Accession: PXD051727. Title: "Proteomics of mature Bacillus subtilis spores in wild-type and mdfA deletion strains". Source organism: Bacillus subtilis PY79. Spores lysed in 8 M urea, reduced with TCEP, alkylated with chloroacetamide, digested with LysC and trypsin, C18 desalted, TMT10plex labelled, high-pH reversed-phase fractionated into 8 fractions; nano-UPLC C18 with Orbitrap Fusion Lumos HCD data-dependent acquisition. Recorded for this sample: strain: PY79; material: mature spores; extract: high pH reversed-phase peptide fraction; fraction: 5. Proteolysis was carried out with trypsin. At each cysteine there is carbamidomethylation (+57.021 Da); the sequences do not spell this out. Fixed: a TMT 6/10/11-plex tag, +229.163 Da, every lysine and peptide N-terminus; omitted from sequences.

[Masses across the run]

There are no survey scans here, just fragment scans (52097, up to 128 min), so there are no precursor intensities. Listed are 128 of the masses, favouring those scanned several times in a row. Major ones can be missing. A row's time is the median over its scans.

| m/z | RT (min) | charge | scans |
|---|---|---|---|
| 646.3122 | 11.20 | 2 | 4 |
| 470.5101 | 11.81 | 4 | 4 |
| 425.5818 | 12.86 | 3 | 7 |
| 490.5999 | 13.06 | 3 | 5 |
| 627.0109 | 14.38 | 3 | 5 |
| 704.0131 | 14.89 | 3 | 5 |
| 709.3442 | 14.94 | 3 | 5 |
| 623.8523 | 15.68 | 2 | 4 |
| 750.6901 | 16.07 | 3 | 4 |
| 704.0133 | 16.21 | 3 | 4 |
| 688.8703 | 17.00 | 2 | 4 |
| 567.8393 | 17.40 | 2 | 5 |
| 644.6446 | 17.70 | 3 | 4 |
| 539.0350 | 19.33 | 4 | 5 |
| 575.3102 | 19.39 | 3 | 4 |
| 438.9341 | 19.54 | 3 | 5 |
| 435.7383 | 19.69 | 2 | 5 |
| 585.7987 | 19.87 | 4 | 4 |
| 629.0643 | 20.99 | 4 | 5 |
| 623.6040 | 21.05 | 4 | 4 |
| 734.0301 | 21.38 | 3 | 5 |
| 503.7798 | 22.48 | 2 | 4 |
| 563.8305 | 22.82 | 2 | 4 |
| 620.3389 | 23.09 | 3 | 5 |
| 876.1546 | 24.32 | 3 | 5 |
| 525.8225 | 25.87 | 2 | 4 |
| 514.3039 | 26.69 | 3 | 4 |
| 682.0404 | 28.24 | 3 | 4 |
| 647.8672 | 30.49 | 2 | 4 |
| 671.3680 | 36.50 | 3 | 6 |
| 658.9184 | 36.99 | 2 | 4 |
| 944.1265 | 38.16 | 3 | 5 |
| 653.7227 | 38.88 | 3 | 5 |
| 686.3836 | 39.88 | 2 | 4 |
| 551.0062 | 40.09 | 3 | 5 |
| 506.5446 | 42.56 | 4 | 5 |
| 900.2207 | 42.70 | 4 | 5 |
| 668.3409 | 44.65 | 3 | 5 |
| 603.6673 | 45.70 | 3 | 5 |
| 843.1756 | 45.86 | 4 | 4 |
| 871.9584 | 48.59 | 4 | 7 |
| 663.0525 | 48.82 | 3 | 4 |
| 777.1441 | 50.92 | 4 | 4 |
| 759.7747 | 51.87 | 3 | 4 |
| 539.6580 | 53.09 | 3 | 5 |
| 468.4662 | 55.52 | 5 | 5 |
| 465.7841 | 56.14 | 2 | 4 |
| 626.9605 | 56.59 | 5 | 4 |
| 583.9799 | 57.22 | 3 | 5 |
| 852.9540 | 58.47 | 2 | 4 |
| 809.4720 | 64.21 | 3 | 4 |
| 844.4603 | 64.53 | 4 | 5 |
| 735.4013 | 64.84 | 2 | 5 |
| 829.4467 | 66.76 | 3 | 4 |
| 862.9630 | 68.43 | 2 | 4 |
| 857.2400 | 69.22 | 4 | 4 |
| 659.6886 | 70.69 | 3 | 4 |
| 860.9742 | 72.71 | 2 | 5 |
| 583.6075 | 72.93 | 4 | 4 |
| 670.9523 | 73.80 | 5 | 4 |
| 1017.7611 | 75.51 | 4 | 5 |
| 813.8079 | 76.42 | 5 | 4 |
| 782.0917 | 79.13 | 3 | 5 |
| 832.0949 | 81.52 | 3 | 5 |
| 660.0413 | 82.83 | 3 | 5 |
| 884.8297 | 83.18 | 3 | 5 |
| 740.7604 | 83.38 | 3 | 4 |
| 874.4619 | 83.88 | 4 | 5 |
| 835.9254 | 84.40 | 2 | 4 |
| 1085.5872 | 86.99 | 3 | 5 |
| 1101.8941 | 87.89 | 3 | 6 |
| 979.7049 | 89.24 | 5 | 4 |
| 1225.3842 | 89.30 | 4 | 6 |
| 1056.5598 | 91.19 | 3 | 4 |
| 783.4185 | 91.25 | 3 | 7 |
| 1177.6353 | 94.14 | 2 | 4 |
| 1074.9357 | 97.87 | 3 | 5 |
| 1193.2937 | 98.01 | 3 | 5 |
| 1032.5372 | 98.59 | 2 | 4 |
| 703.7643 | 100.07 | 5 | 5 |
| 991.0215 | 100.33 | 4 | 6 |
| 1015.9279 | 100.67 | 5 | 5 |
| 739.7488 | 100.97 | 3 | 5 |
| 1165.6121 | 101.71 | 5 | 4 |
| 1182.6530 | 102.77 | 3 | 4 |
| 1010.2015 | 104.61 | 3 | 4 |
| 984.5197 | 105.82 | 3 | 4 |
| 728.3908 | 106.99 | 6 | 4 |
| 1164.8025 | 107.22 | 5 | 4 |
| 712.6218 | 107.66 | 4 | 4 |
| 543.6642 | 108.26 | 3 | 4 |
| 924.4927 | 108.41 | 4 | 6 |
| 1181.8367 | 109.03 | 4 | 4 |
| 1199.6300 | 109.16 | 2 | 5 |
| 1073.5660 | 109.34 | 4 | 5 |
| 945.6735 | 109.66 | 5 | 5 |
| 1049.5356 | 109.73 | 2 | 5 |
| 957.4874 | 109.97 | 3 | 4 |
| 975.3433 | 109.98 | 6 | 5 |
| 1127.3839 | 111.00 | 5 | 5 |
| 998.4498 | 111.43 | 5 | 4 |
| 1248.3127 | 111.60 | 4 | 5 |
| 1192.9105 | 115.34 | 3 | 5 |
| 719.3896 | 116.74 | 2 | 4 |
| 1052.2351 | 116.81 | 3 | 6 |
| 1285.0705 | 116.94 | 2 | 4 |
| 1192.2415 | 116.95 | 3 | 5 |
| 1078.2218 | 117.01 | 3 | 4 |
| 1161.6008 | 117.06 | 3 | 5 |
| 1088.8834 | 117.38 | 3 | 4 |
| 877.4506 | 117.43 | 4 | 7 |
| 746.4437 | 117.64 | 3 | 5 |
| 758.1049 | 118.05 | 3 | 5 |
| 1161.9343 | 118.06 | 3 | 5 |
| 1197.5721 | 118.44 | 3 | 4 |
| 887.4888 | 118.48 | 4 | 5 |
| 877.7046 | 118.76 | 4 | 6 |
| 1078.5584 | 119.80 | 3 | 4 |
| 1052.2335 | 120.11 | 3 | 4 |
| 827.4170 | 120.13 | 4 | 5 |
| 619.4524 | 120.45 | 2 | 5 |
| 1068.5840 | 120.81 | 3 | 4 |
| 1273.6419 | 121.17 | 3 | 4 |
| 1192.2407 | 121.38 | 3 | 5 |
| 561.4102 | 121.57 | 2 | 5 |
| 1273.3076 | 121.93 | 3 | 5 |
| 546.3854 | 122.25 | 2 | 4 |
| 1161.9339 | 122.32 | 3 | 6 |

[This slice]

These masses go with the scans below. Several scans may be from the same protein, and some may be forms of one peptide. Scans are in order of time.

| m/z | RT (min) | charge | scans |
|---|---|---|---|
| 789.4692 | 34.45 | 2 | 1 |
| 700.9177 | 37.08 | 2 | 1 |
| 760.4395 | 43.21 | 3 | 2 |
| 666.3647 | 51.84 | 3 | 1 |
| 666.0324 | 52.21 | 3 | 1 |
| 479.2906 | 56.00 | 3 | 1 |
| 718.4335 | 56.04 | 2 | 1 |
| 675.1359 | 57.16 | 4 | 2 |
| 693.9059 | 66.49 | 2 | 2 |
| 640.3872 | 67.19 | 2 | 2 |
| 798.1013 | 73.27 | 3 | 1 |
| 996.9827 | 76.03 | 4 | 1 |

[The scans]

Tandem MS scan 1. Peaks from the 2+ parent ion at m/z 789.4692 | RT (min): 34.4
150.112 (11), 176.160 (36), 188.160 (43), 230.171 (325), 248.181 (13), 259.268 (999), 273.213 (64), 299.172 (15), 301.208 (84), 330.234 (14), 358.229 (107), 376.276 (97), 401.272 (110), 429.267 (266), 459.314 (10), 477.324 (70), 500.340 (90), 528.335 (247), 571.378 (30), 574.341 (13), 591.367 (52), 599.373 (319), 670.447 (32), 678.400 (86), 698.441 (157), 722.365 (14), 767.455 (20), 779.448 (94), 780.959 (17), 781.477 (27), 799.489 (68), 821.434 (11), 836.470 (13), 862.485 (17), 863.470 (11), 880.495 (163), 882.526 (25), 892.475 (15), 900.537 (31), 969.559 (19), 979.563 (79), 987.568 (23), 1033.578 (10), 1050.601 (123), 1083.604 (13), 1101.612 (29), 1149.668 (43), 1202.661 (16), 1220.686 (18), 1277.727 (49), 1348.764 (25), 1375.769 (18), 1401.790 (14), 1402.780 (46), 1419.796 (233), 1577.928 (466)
Peptide matches:
#1 AGAVAVTTSNTK [very high, 99%]
Protein: Glycerol uptake operon antiterminator regulatory protein (glpP, P30300)
Peaks accounted for:
m/z 230.171: cleaved tag
m/z 273.213: a1
m/z 299.172: int(GAVA)
m/z 301.208: b1
m/z 330.234: a2
m/z 358.229: b2
m/z 376.276: y1
m/z 401.272: a3
m/z 429.267: b3
m/z 459.314: y2-H2O
m/z 477.324: y2
m/z 500.340: a4
m/z 528.335: b4
m/z 571.378: a5
m/z 574.341: y3-NH3
m/z 591.367: y3
m/z 599.373: b5
m/z 670.447: a6
m/z 678.400: y4
m/z 698.441: b6
m/z 779.448: y5
m/z 780.959: precursor-NH3 2+
m/z 781.477: b7-H2O
m/z 799.489: b7
m/z 862.485: y6-H2O
m/z 863.470: y6-NH3
m/z 880.495: y6
m/z 882.526: b8-H2O
m/z 900.537: b8
m/z 969.559: b9-H2O
m/z 979.563: y7
m/z 987.568: b9
m/z 1033.578: y8-NH3
m/z 1050.601: y8
m/z 1083.604: b10-H2O
m/z 1101.612: b10
m/z 1149.668: y9
m/z 1202.661: b11
m/z 1277.727: y11
m/z 1577.928: precursor

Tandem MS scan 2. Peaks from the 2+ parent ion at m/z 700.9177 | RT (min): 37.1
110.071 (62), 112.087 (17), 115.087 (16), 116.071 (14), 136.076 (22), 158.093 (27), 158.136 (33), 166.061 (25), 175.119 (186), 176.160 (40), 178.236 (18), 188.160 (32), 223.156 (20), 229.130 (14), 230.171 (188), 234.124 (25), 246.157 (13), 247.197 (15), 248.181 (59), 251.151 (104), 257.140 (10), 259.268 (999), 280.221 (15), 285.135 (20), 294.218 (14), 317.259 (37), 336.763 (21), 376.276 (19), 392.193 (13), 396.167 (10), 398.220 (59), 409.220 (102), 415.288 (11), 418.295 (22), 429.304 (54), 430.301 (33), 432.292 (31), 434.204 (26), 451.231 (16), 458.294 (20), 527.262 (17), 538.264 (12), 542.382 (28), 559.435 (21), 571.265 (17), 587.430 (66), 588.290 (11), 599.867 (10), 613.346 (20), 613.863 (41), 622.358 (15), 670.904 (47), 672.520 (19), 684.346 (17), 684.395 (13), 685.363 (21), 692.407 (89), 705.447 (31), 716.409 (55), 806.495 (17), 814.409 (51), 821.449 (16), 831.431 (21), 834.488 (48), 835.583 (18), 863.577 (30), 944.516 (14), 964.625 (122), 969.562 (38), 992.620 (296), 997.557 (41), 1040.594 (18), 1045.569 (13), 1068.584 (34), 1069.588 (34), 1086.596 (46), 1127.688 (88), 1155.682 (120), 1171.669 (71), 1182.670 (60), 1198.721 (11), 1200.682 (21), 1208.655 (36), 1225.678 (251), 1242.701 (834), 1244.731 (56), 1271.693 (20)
Peptide matches:
#1 KLYEYAR [very high, 99%]
Protein: tRNA pseudouridine synthase B (truB, P32732)
Peaks accounted for:
m/z 112.087: R-NH3 immonium
m/z 136.076: Y immonium
m/z 158.093: y1-NH3
m/z 175.119: y1
m/z 229.130: y2-NH3
m/z 230.171: cleaved tag
m/z 246.157: y2
m/z 392.193: y3-NH3
m/z 409.220: y3
m/z 538.264: y4
m/z 559.435: a1
m/z 587.430: b1
m/z 613.863: b6 2+
m/z 672.520: a2
m/z 692.407: precursor-NH3 2+
m/z 814.409: y6
m/z 835.583: a3
m/z 863.577: b3
m/z 964.625: a4
m/z 992.620: b4
m/z 1127.688: a5
m/z 1155.682: b5

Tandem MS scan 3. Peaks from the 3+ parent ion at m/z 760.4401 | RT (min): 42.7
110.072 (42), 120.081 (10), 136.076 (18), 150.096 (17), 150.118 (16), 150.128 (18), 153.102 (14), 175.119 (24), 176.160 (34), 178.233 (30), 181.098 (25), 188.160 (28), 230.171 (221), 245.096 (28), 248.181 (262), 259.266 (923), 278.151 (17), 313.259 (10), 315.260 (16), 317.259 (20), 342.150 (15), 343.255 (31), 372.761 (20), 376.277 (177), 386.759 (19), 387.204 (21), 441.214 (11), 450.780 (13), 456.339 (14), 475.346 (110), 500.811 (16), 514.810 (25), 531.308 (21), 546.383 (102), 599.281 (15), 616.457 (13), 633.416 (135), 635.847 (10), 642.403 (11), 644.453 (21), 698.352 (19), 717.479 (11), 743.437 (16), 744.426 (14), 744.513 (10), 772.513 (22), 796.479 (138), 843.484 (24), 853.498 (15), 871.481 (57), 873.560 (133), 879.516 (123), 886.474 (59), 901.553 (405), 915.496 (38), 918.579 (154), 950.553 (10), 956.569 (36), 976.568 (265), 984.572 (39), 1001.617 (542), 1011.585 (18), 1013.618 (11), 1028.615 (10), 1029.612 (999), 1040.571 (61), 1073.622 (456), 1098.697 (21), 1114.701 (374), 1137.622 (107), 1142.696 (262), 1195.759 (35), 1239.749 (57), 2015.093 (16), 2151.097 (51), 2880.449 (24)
Peptide matches:
#1 GKQEQIPPM(ox)YSAVK [very high, 99%]
Protein: tRNA pseudouridine synthase B (truB, P32732)
Peaks accounted for:
m/z 136.076: Y immonium
m/z 230.171: cleaved tag
m/z 342.150: int(PPM(ox))
m/z 376.277: y1
m/z 386.759: b3 2+
m/z 475.346: y2
m/z 546.383: y3
m/z 616.457: a2
m/z 633.416: y4
m/z 644.453: b2
m/z 744.513: a3
m/z 772.513: b3
m/z 796.479: y5
m/z 873.560: a4
m/z 879.516: y6-CH4SO
m/z 901.553: b4
m/z 976.568: y7-CH4SO
m/z 1001.617: a5
m/z 1029.612: b5
m/z 1040.571: y7
m/z 1073.622: y8-CH4SO
m/z 1114.701: a6
m/z 1137.622: y8
m/z 1142.696: b6
m/z 1239.749: b7

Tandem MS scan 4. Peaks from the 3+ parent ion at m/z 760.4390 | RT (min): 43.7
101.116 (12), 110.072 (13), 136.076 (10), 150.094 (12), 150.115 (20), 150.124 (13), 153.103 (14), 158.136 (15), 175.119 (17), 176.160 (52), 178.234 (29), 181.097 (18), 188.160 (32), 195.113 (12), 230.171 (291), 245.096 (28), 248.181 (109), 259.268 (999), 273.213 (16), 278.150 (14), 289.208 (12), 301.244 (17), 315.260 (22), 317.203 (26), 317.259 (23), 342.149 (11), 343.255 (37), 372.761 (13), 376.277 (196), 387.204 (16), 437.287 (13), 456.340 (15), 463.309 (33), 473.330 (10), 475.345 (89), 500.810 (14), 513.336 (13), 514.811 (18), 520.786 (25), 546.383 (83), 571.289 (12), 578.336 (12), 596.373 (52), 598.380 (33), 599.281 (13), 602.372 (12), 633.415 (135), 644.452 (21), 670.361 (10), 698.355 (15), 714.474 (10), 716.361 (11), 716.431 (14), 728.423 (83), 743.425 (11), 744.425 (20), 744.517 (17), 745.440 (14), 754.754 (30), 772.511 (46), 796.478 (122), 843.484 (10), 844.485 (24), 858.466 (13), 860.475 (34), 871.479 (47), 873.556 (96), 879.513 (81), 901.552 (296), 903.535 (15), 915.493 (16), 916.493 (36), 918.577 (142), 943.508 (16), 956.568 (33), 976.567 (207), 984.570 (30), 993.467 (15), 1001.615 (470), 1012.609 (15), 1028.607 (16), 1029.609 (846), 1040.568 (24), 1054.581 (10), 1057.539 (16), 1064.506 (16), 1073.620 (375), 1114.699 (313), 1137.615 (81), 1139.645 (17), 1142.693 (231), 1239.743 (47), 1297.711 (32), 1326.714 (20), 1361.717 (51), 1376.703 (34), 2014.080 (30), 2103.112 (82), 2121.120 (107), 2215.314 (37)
The same precursor as scan 3. The peaks in common include that scan's b7, y1, y2, y3, y4, y5, y7 and y8.
Peptide matches:
#1 GKQEQIPPM(ox)YSAVK [very high, 99%]
Protein: tRNA pseudouridine synthase B (truB, P32732)
Peaks accounted for:
m/z 136.076: Y immonium
m/z 230.171: cleaved tag
m/z 342.149: int(PPM(ox))
m/z 376.277: y1
m/z 475.345: y2
m/z 520.786: y7 2+
m/z 546.383: y3
m/z 633.415: y4
m/z 644.452: b2
m/z 743.425: int(KQEQ)
m/z 744.517: a3
m/z 772.511: b3
m/z 796.478: y5
m/z 858.466: b11-H2O 2+
m/z 873.556: a4
m/z 879.513: y6-CH4SO
m/z 901.552: b4
m/z 943.508: y6
m/z 976.567: y7-CH4SO
m/z 1001.615: a5
m/z 1029.609: b5
m/z 1040.568: y7
m/z 1073.620: y8-CH4SO
m/z 1114.699: a6
m/z 1137.615: y8
m/z 1142.693: b6
m/z 1239.743: b7

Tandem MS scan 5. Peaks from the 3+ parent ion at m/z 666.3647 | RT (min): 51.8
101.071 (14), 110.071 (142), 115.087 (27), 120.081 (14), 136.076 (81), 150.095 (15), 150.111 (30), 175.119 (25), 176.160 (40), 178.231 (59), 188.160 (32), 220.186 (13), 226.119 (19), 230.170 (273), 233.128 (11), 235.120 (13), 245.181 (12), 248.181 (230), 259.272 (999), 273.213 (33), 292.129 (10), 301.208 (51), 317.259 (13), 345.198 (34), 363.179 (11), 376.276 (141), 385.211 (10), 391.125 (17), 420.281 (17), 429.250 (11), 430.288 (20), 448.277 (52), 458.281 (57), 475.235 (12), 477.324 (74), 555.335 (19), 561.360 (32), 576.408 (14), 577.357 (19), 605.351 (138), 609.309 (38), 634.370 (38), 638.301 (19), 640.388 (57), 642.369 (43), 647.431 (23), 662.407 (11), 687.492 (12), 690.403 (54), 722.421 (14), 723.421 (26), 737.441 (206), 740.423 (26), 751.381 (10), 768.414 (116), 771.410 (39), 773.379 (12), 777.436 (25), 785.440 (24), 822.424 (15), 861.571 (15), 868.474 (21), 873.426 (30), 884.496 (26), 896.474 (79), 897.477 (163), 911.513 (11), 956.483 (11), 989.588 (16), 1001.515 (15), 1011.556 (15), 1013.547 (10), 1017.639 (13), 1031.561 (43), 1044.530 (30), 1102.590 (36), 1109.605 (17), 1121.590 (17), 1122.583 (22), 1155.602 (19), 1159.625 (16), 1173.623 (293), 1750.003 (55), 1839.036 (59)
Peptide matches:
#1 DIFYQPQHPYTK selected as M+2 [very high, 99%]
Protein: Dipeptide transport ATP-binding protein DppD (dppD, P26905)
Peaks accounted for:
m/z 101.071: Q immonium
m/z 110.071: H immonium
m/z 120.081: F immonium
m/z 136.076: Y immonium
m/z 230.170: cleaved tag
m/z 345.198: b1
m/z 363.179: int(PQH)
m/z 376.276: y1
m/z 430.288: a2
m/z 458.281: b2
m/z 477.324: y2
m/z 577.357: a3
m/z 605.351: b3
m/z 640.388: y3
m/z 737.441: y4
m/z 740.423: a4
m/z 768.414: b4
m/z 868.474: a5
m/z 896.474: b5
m/z 897.477: b5 13C
m/z 1121.590: b7

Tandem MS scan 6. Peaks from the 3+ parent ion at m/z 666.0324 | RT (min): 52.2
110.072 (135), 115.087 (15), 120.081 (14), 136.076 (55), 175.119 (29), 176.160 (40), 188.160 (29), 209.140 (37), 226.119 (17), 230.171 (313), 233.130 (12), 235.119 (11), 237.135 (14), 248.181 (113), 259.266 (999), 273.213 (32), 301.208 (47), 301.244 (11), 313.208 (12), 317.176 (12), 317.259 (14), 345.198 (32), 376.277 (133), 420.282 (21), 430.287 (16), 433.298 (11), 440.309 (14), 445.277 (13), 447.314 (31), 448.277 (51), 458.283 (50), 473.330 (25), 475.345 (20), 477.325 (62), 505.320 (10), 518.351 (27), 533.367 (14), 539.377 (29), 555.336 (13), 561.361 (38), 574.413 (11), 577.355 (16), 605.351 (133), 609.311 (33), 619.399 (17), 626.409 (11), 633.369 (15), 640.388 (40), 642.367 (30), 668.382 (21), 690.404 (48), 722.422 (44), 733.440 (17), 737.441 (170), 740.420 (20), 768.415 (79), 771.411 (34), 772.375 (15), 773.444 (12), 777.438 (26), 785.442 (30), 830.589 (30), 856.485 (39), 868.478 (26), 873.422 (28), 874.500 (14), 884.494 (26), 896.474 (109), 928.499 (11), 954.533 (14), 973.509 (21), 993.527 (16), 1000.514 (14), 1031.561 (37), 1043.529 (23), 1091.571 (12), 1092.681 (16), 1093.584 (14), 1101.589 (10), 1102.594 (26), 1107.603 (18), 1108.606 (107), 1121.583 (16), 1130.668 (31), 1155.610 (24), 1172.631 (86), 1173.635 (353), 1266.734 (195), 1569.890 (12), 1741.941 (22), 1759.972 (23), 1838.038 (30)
Peptide matches:
#1 DIFYQPQHPYTK selected as M+1 [very high, 99%]
Protein: Dipeptide transport ATP-binding protein DppD (dppD, P26905)
Peaks accounted for:
m/z 110.072: H immonium
m/z 120.081: F immonium
m/z 136.076: Y immonium
m/z 230.171: cleaved tag
m/z 345.198: b1
m/z 376.277: y1
m/z 430.287: a2
m/z 458.283: b2
m/z 477.325: y2
m/z 577.355: a3
m/z 605.351: b3
m/z 640.388: y3
m/z 737.441: y4
m/z 740.420: a4
m/z 768.415: b4
m/z 856.485: y5-H2O
m/z 868.478: a5
m/z 874.500: y5
m/z 896.474: b5
m/z 993.527: b6
m/z 1093.584: a7
m/z 1121.583: b7

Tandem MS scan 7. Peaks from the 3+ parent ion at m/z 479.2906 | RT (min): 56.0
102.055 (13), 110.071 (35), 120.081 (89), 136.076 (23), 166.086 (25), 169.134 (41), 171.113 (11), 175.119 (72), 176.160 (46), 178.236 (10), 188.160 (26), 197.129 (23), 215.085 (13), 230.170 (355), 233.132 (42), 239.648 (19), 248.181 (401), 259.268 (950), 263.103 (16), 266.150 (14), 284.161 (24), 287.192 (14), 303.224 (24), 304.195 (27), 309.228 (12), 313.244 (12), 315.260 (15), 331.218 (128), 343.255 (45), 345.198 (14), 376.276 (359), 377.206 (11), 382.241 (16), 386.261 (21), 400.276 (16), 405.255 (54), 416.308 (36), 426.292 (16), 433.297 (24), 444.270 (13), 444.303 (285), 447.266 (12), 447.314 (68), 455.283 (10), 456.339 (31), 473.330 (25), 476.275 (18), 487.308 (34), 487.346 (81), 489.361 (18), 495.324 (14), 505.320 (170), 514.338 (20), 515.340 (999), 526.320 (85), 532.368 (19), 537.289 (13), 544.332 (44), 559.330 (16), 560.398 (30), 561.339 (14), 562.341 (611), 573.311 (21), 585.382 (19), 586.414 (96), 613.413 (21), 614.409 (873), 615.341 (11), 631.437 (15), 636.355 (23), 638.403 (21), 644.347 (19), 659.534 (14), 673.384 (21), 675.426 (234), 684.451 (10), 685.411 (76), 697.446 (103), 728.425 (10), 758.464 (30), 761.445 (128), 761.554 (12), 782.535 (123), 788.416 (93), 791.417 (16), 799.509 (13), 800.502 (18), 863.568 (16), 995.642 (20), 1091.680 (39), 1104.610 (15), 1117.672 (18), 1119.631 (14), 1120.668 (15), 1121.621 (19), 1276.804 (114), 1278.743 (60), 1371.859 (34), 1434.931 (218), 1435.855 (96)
Peptide matches:
#1 TLAVM(ox)IGEK [very high, 99%]
Protein: tRNA pseudouridine synthase B (truB, P32732)
Peaks accounted for:
m/z 102.055: E immonium
m/z 171.113: int(AV)
m/z 230.170: cleaved tag
m/z 303.224: a1
m/z 331.218: b1
m/z 376.276: y1
m/z 416.308: a2
m/z 426.292: b2-H2O
m/z 444.303: b2
m/z 487.308: y2-H2O
m/z 487.346: a3
m/z 505.320: y2
m/z 515.340: b3
m/z 544.332: y3-H2O
m/z 562.341: y3
m/z 586.414: a4
m/z 614.409: b4
m/z 675.426: y4
m/z 697.446: b5-CH4SO
m/z 758.464: y5-CH4SO
m/z 761.445: b5
m/z 1435.855: precursor

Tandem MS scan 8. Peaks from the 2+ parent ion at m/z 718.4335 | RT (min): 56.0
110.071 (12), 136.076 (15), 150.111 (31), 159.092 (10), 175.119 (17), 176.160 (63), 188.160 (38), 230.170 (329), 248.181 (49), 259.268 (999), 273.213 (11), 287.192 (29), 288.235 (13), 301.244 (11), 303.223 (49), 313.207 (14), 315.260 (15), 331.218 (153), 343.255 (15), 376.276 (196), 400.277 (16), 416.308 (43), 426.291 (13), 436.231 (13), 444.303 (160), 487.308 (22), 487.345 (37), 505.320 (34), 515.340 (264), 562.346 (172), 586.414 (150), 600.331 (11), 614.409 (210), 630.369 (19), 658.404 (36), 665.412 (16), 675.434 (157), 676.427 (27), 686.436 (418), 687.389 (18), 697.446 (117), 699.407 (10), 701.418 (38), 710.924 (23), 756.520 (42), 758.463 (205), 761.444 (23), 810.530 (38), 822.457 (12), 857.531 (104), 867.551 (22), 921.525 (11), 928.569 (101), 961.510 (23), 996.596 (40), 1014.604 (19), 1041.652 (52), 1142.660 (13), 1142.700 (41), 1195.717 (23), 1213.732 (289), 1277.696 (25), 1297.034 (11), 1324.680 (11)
The same neutral mass as scan 7, at another charge and at about the same time. Shared peaks include that scan's b1, b2, b3, b4, b5, y1, y2 and y3.
Peptide matches:
#1 TLAVM(ox)IGEK [very high, 99%]
Protein: tRNA pseudouridine synthase B (truB, P32732)
Peaks accounted for:
m/z 230.170: cleaved tag
m/z 303.223: a1
m/z 331.218: b1
m/z 376.276: y1
m/z 416.308: a2
m/z 426.291: b2-H2O
m/z 444.303: b2
m/z 487.308: y2-H2O
m/z 487.345: a3
m/z 505.320: y2
m/z 515.340: b3
m/z 562.346: y3
m/z 586.414: a4
m/z 614.409: b4
m/z 658.404: y4-NH3
m/z 686.436: precursor-CH4SO 2+
m/z 697.446: b5-CH4SO
m/z 758.463: y5-CH4SO
m/z 761.444: b5
m/z 810.530: b6-CH4SO
m/z 822.457: y5
m/z 857.531: y6-CH4SO
m/z 867.551: b7-CH4SO
m/z 921.525: y6
m/z 928.569: y7-CH4SO
m/z 996.596: b8-CH4SO
m/z 1041.652: y8-CH4SO

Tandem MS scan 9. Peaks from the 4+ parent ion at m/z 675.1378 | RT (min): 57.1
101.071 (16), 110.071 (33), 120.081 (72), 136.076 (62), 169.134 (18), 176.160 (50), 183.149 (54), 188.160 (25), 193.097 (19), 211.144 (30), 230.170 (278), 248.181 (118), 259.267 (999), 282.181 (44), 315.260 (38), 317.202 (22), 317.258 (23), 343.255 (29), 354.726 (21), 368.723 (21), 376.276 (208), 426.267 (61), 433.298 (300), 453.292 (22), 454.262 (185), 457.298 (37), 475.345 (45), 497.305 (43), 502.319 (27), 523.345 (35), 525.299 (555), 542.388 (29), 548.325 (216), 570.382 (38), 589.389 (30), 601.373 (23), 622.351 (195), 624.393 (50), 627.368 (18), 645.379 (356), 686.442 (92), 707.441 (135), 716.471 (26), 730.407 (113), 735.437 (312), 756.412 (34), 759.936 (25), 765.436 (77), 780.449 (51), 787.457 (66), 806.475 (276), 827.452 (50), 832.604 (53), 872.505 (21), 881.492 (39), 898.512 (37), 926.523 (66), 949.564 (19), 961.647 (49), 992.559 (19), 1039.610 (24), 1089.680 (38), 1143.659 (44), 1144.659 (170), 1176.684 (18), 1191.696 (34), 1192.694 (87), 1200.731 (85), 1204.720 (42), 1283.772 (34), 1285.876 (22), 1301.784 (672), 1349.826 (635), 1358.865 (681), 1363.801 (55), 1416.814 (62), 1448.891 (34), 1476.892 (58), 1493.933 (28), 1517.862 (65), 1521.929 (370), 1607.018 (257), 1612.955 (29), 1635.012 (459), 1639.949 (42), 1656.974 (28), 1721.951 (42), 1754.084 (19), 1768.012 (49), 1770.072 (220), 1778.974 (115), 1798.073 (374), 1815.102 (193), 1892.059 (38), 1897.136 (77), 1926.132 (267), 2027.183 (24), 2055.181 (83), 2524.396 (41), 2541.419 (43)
Peptide matches:
#1 SHAPLAIGGFTDPNEEKVK [very high, 99%]
Protein: Putative cytochrome bd menaquinol oxidase subunit I (ythA, C0SP90)
Peaks accounted for:
m/z 110.071: H immonium
m/z 120.081: F immonium
m/z 230.170: cleaved tag
m/z 282.181: int(APL)
m/z 317.202: b1
m/z 376.276: y1
m/z 426.267: a2
m/z 454.262: b2
m/z 475.345: y2
m/z 497.305: a3
m/z 525.299: b3
m/z 622.351: b4
m/z 707.441: a5
m/z 735.437: b5
m/z 806.475: b6
m/z 827.452: int(PNEEK)
m/z 832.604: y3
m/z 926.523: int(PNEEKV)
m/z 961.647: y4
m/z 1283.772: y7-H2O
m/z 1301.784: y7
m/z 1416.814: y8
m/z 1517.862: y9
m/z 1721.951: y11
m/z 1778.974: y12
m/z 1892.059: y13

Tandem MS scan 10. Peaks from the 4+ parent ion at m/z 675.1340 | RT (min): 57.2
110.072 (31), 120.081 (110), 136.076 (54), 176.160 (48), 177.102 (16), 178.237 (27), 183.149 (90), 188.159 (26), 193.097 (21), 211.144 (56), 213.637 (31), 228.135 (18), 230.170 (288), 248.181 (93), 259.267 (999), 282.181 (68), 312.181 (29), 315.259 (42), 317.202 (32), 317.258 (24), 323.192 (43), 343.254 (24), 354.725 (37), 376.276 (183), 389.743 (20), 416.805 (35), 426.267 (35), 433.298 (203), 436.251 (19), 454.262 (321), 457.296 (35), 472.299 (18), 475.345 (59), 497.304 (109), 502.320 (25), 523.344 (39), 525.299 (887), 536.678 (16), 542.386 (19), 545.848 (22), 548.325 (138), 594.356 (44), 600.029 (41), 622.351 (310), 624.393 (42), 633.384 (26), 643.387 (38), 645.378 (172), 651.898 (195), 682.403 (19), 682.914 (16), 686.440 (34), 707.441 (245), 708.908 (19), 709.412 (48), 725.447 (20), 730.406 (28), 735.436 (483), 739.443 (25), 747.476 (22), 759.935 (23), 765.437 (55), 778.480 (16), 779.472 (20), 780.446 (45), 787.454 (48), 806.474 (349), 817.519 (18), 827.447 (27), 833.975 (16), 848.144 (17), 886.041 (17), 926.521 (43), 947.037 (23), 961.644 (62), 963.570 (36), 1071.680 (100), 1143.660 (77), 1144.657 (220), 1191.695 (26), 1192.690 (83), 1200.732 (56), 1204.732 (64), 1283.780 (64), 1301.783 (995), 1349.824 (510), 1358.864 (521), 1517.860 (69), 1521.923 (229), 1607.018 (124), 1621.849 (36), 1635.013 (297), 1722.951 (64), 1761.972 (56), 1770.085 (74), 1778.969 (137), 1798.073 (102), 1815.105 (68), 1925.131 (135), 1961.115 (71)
The same precursor as scan 9 and at about the same time. Recurring here: that scan's b5, b6, y1, y2, y4, y7, y9 and y12.
Peptide matches:
#1 SHAPLAIGGFTDPNEEKVK [very high, 99%]
Protein: Putative cytochrome bd menaquinol oxidase subunit I (ythA, C0SP90)
Peaks accounted for:
m/z 110.072: H immonium
m/z 120.081: F immonium
m/z 183.149: int(PL-CO)
m/z 211.144: int(PL)
m/z 228.135: int(IGG)
m/z 230.170: cleaved tag
m/z 282.181: int(APL)
m/z 317.202: b1
m/z 376.276: y1
m/z 416.805: y3 2+
m/z 426.267: a2
m/z 436.251: b2-H2O
m/z 454.262: b2
m/z 475.345: y2
m/z 497.304: a3
m/z 525.299: b3
m/z 545.848: y5 2+
m/z 594.356: y6-NH3 2+
m/z 622.351: b4
m/z 707.441: a5
m/z 708.908: y8 2+
m/z 735.436: b5
m/z 778.480: a6
m/z 806.474: b6
m/z 827.447: int(PNEEK)
m/z 926.521: int(PNEEKV)
m/z 961.644: y4
m/z 1204.732: y6
m/z 1283.780: y7-H2O
m/z 1301.783: y7
m/z 1517.860: y9
m/z 1778.969: y12

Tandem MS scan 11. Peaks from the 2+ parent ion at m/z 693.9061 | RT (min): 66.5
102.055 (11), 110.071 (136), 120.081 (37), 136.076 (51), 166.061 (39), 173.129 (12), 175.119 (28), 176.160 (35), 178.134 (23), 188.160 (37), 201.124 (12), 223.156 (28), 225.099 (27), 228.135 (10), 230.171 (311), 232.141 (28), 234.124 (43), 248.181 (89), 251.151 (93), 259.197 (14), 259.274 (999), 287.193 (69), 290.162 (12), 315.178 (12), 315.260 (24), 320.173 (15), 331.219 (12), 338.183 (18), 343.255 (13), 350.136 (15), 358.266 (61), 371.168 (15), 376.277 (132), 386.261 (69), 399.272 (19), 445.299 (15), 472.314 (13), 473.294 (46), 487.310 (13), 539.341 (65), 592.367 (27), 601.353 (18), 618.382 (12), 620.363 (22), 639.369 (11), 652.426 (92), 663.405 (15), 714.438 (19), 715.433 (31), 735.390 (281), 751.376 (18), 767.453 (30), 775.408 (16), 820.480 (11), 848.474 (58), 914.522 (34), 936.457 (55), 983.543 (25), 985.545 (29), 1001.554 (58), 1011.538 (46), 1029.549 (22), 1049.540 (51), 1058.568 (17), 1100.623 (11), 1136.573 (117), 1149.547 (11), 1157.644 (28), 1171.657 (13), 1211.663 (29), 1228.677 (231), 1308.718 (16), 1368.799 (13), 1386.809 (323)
Peptide matches:
#1 GVSFDLYK [very high, 99%]
Protein: Dipeptide transport ATP-binding protein DppD (dppD, P26905)
Peaks accounted for:
m/z 120.081: F immonium
m/z 136.076: Y immonium
m/z 230.171: cleaved tag
m/z 259.197: a1
m/z 287.193: b1
m/z 350.136: int(SFD)
m/z 358.266: a2
m/z 376.277: y1
m/z 386.261: b2
m/z 445.299: a3
m/z 473.294: b3
m/z 539.341: y2
m/z 592.367: a4
m/z 620.363: b4
m/z 652.426: y3
m/z 735.390: b5
m/z 767.453: y4
m/z 820.480: a6
m/z 848.474: b6
m/z 914.522: y5
m/z 983.543: y6-H2O
m/z 1001.554: y6
m/z 1011.538: b7
m/z 1100.623: y7
m/z 1386.809: precursor

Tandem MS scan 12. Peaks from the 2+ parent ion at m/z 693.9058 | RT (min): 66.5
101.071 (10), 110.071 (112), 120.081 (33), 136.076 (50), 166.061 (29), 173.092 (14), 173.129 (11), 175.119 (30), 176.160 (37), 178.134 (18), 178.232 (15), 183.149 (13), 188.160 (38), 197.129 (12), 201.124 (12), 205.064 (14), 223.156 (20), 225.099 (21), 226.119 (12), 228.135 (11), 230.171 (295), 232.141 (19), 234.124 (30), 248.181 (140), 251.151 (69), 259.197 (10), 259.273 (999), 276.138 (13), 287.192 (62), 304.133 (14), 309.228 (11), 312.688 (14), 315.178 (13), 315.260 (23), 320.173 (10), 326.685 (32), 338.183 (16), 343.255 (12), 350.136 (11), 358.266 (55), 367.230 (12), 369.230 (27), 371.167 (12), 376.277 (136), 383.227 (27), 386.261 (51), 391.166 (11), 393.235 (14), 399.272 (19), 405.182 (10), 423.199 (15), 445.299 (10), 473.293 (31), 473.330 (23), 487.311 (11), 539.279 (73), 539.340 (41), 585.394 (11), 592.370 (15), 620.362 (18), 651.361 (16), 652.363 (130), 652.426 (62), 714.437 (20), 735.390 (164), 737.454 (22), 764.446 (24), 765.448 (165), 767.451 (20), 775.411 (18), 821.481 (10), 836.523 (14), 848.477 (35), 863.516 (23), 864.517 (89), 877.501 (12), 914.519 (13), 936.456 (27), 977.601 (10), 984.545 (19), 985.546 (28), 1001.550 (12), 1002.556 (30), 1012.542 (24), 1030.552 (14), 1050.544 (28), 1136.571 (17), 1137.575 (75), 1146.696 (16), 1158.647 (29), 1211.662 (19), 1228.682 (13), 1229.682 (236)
Same precursor as scan 11 and at about the same time. Recurring here: scan 11's b5, b6, y1, y2, y3, y4, y5 and y6.
Peptide matches:
#1 GVSFDLYK [very high, 99%]
Protein: Dipeptide transport ATP-binding protein DppD (dppD, P26905)
Peaks accounted for:
m/z 120.081: F immonium
m/z 136.076: Y immonium
m/z 230.171: cleaved tag
m/z 259.197: a1
m/z 287.192: b1
m/z 358.266: a2
m/z 376.277: y1
m/z 386.261: b2
m/z 445.299: a3
m/z 473.293: b3
m/z 539.340: y2
m/z 592.370: a4
m/z 620.362: b4
m/z 652.426: y3
m/z 735.390: b5
m/z 767.451: y4
m/z 848.477: b6
m/z 914.519: y5
m/z 1001.550: y6

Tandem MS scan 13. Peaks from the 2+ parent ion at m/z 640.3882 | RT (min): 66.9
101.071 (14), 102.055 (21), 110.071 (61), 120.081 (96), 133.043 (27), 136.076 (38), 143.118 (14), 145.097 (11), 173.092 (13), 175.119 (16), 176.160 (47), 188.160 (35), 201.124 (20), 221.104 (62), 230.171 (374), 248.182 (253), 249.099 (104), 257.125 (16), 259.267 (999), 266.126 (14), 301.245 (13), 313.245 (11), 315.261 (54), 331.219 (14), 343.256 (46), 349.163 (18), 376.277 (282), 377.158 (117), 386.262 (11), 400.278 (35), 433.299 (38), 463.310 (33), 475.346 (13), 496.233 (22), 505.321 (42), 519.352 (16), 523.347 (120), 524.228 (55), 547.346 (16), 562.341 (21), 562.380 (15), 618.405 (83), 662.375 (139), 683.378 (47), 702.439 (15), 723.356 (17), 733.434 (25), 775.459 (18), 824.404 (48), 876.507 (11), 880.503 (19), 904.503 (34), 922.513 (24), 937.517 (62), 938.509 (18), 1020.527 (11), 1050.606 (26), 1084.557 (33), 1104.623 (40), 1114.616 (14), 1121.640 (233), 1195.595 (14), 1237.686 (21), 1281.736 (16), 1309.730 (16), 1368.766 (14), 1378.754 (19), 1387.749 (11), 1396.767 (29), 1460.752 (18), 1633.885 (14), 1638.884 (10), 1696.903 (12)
Peptide matches:
#1 LGFDIEK [very high, 99%]
Protein: Uncharacterized protein YqjY (yqjY, P54562)
Peaks accounted for:
m/z 102.055: E immonium
m/z 120.081: F immonium
m/z 230.171: cleaved tag
m/z 315.261: a1
m/z 343.256: b1
m/z 376.277: y1
m/z 400.278: b2
m/z 505.321: y2
m/z 519.352: a3
m/z 547.346: b3
m/z 618.405: y3
m/z 662.375: b4
m/z 733.434: y4
m/z 775.459: b5
m/z 876.507: a6
m/z 880.503: y5
m/z 904.503: b6
m/z 937.517: y6

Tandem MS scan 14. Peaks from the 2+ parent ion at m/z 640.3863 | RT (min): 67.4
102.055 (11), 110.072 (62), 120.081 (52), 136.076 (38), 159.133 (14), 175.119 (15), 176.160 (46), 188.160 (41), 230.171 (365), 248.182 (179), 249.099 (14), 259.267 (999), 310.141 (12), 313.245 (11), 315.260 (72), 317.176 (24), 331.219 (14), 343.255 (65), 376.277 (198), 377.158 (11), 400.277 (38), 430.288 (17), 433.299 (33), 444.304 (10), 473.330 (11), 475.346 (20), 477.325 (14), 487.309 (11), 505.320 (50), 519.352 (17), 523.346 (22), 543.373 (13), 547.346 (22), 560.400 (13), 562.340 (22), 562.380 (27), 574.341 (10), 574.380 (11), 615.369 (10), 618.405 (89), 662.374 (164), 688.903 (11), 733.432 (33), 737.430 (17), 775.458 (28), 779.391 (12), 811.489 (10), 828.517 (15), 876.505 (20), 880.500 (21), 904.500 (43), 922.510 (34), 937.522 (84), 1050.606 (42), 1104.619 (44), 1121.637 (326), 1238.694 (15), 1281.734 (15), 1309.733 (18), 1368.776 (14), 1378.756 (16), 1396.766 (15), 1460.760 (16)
The same precursor as scan 13. Recurring here: that scan's b5, b6, y1, y2, y3, y4, y5 and y6.
Peptide matches:
#1 LGFDIEK [very high, 99%]
Protein: Uncharacterized protein YqjY (yqjY, P54562)
Peaks accounted for:
m/z 102.055: E immonium
m/z 120.081: F immonium
m/z 230.171: cleaved tag
m/z 315.260: a1
m/z 343.255: b1
m/z 376.277: y1
m/z 400.277: b2
m/z 487.309: y2-H2O
m/z 505.320: y2
m/z 519.352: a3
m/z 547.346: b3
m/z 618.405: y3
m/z 662.374: b4
m/z 733.432: y4
m/z 775.458: b5
m/z 876.505: a6
m/z 880.500: y5
m/z 904.500: b6
m/z 937.522: y6

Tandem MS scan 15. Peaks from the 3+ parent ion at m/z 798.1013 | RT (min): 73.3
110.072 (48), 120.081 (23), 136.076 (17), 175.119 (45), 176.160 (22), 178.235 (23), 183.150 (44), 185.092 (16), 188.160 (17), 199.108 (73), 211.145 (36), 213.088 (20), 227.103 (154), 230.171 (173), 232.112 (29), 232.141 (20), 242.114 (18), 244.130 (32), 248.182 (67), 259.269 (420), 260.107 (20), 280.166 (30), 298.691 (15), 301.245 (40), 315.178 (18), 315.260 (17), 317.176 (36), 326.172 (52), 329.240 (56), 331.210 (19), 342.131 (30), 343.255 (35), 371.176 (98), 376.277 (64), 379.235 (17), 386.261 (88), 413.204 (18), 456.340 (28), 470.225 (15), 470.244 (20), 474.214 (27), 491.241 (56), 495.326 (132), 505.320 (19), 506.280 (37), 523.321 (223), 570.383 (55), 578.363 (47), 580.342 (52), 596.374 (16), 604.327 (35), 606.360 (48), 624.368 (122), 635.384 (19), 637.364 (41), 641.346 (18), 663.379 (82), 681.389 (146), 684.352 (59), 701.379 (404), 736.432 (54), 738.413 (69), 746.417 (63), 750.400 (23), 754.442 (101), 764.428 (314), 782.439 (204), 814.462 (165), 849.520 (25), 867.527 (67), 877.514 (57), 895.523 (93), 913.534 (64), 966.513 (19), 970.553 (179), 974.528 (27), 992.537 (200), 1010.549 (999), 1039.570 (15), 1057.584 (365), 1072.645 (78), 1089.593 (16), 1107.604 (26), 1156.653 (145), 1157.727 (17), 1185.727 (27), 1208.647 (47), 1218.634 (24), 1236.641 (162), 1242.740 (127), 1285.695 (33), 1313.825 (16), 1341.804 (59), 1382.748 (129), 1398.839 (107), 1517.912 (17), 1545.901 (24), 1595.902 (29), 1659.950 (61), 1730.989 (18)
Peptide matches:
#1 VGHTGTLDPEVSGVLPICVGR [very high, 99%]
Protein: tRNA pseudouridine synthase B (truB, P32732)
Peaks accounted for:
m/z 110.072: H immonium
m/z 175.119: y1
m/z 183.150: int(LP-CO)
m/z 185.092: int(DP-CO)
m/z 199.108: int(PE-CO)
m/z 211.145: int(LP)
m/z 213.088: int(DP)
m/z 227.103: int(PE)
m/z 230.171: cleaved tag
m/z 232.112: int(CV-CO)
m/z 232.141: y2
m/z 244.130: int(VSG)
m/z 260.107: int(CV)
m/z 301.245: a1
m/z 326.172: int(LDP)
m/z 329.240: b1
m/z 331.210: y3
m/z 342.131: int(DPE)
m/z 371.176: int(PIC)
m/z 386.261: b2
m/z 413.204: int(PEVS)
m/z 470.225: int(PEVSG)
m/z 470.244: int(PICV)
m/z 474.214: y4-NH3
m/z 491.241: y4
m/z 495.326: a3
m/z 523.321: b3
m/z 596.374: a4
m/z 604.327: y5
m/z 606.360: b4-H2O
m/z 624.368: b4
m/z 663.379: b5-H2O
m/z 681.389: b5
m/z 684.352: y6-NH3
m/z 701.379: y6
m/z 754.442: a6
m/z 764.428: b6-H2O
m/z 782.439: b6
m/z 814.462: y7
m/z 867.527: a7
m/z 877.514: b7-H2O
m/z 895.523: b7
m/z 913.534: y8
m/z 970.553: y9
m/z 992.537: b8-H2O
m/z 1010.549: b8
m/z 1039.570: y10-H2O
m/z 1057.584: y10
m/z 1089.593: b9-H2O
m/z 1107.604: b9
m/z 1156.653: y11
m/z 1208.647: a10
m/z 1218.634: b10-H2O
m/z 1236.641: b10
m/z 1285.695: y12
m/z 1382.748: y13

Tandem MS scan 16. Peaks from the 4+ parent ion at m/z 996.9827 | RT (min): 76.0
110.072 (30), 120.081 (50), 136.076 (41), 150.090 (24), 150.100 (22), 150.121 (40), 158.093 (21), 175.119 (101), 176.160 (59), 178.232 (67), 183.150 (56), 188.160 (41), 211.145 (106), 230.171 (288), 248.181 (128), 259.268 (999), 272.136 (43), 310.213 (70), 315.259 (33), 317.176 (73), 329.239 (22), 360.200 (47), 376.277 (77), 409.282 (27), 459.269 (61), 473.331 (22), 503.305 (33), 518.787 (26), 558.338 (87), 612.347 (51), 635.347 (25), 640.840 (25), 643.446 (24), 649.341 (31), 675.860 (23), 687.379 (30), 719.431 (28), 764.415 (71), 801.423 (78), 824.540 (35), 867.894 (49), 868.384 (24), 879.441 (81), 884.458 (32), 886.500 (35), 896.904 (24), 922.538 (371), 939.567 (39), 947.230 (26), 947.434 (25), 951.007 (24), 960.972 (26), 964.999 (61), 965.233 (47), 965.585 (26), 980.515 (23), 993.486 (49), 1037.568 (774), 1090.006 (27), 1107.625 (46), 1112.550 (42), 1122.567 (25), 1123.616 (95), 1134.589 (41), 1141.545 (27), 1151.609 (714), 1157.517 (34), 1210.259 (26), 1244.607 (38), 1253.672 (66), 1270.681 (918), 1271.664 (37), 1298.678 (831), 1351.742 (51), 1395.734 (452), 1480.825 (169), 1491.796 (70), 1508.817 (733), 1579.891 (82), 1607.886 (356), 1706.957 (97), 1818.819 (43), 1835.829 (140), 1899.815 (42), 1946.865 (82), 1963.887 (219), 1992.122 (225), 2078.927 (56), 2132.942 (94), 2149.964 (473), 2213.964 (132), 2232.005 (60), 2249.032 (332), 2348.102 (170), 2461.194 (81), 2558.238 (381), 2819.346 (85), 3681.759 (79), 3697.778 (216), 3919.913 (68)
Peptide matches: no reliable match

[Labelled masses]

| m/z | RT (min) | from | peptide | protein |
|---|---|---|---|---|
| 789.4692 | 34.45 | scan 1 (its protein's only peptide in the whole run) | AGAVAVTTSNTK | glpP (rests on one peptide) |
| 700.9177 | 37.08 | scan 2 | KLYEYAR | truB |
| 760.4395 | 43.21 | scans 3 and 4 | GKQEQIPPM(ox)YSAVK | truB |
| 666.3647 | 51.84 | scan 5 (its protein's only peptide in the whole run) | DIFYQPQHPYTK selected as M+2 | dppD (rests on one peptide) |
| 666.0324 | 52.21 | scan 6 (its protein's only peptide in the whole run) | DIFYQPQHPYTK selected as M+1 | dppD (rests on one peptide) |
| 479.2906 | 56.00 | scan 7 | TLAVM(ox)IGEK | truB |
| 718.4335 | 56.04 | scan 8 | TLAVM(ox)IGEK | truB |
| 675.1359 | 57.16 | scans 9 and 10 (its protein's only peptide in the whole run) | SHAPLAIGGFTDPNEEKVK | ythA (rests on one peptide) |
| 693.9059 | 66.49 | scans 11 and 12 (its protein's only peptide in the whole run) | GVSFDLYK | dppD (rests on one peptide) |
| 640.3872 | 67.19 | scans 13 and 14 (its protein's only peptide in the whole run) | LGFDIEK | yqjY (rests on one peptide) |
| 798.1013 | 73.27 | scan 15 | VGHTGTLDPEVSGVLPICVGR | truB |
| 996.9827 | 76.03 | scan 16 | not assigned | - |

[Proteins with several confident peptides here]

- Scans 2, 3, 4, 7, 8 and 15: 4 peptides of tRNA pseudouridine synthase B (truB, P32732). These scans cover residues 32-52, 110-123, 128-134 and 180-188 of its 309 residues.
- Scans 5, 6, 11 and 12: 2 peptides of Dipeptide transport ATP-binding protein DppD (dppD, P26905). These scans cover residues 26-33 and 242-253 of its 335 residues.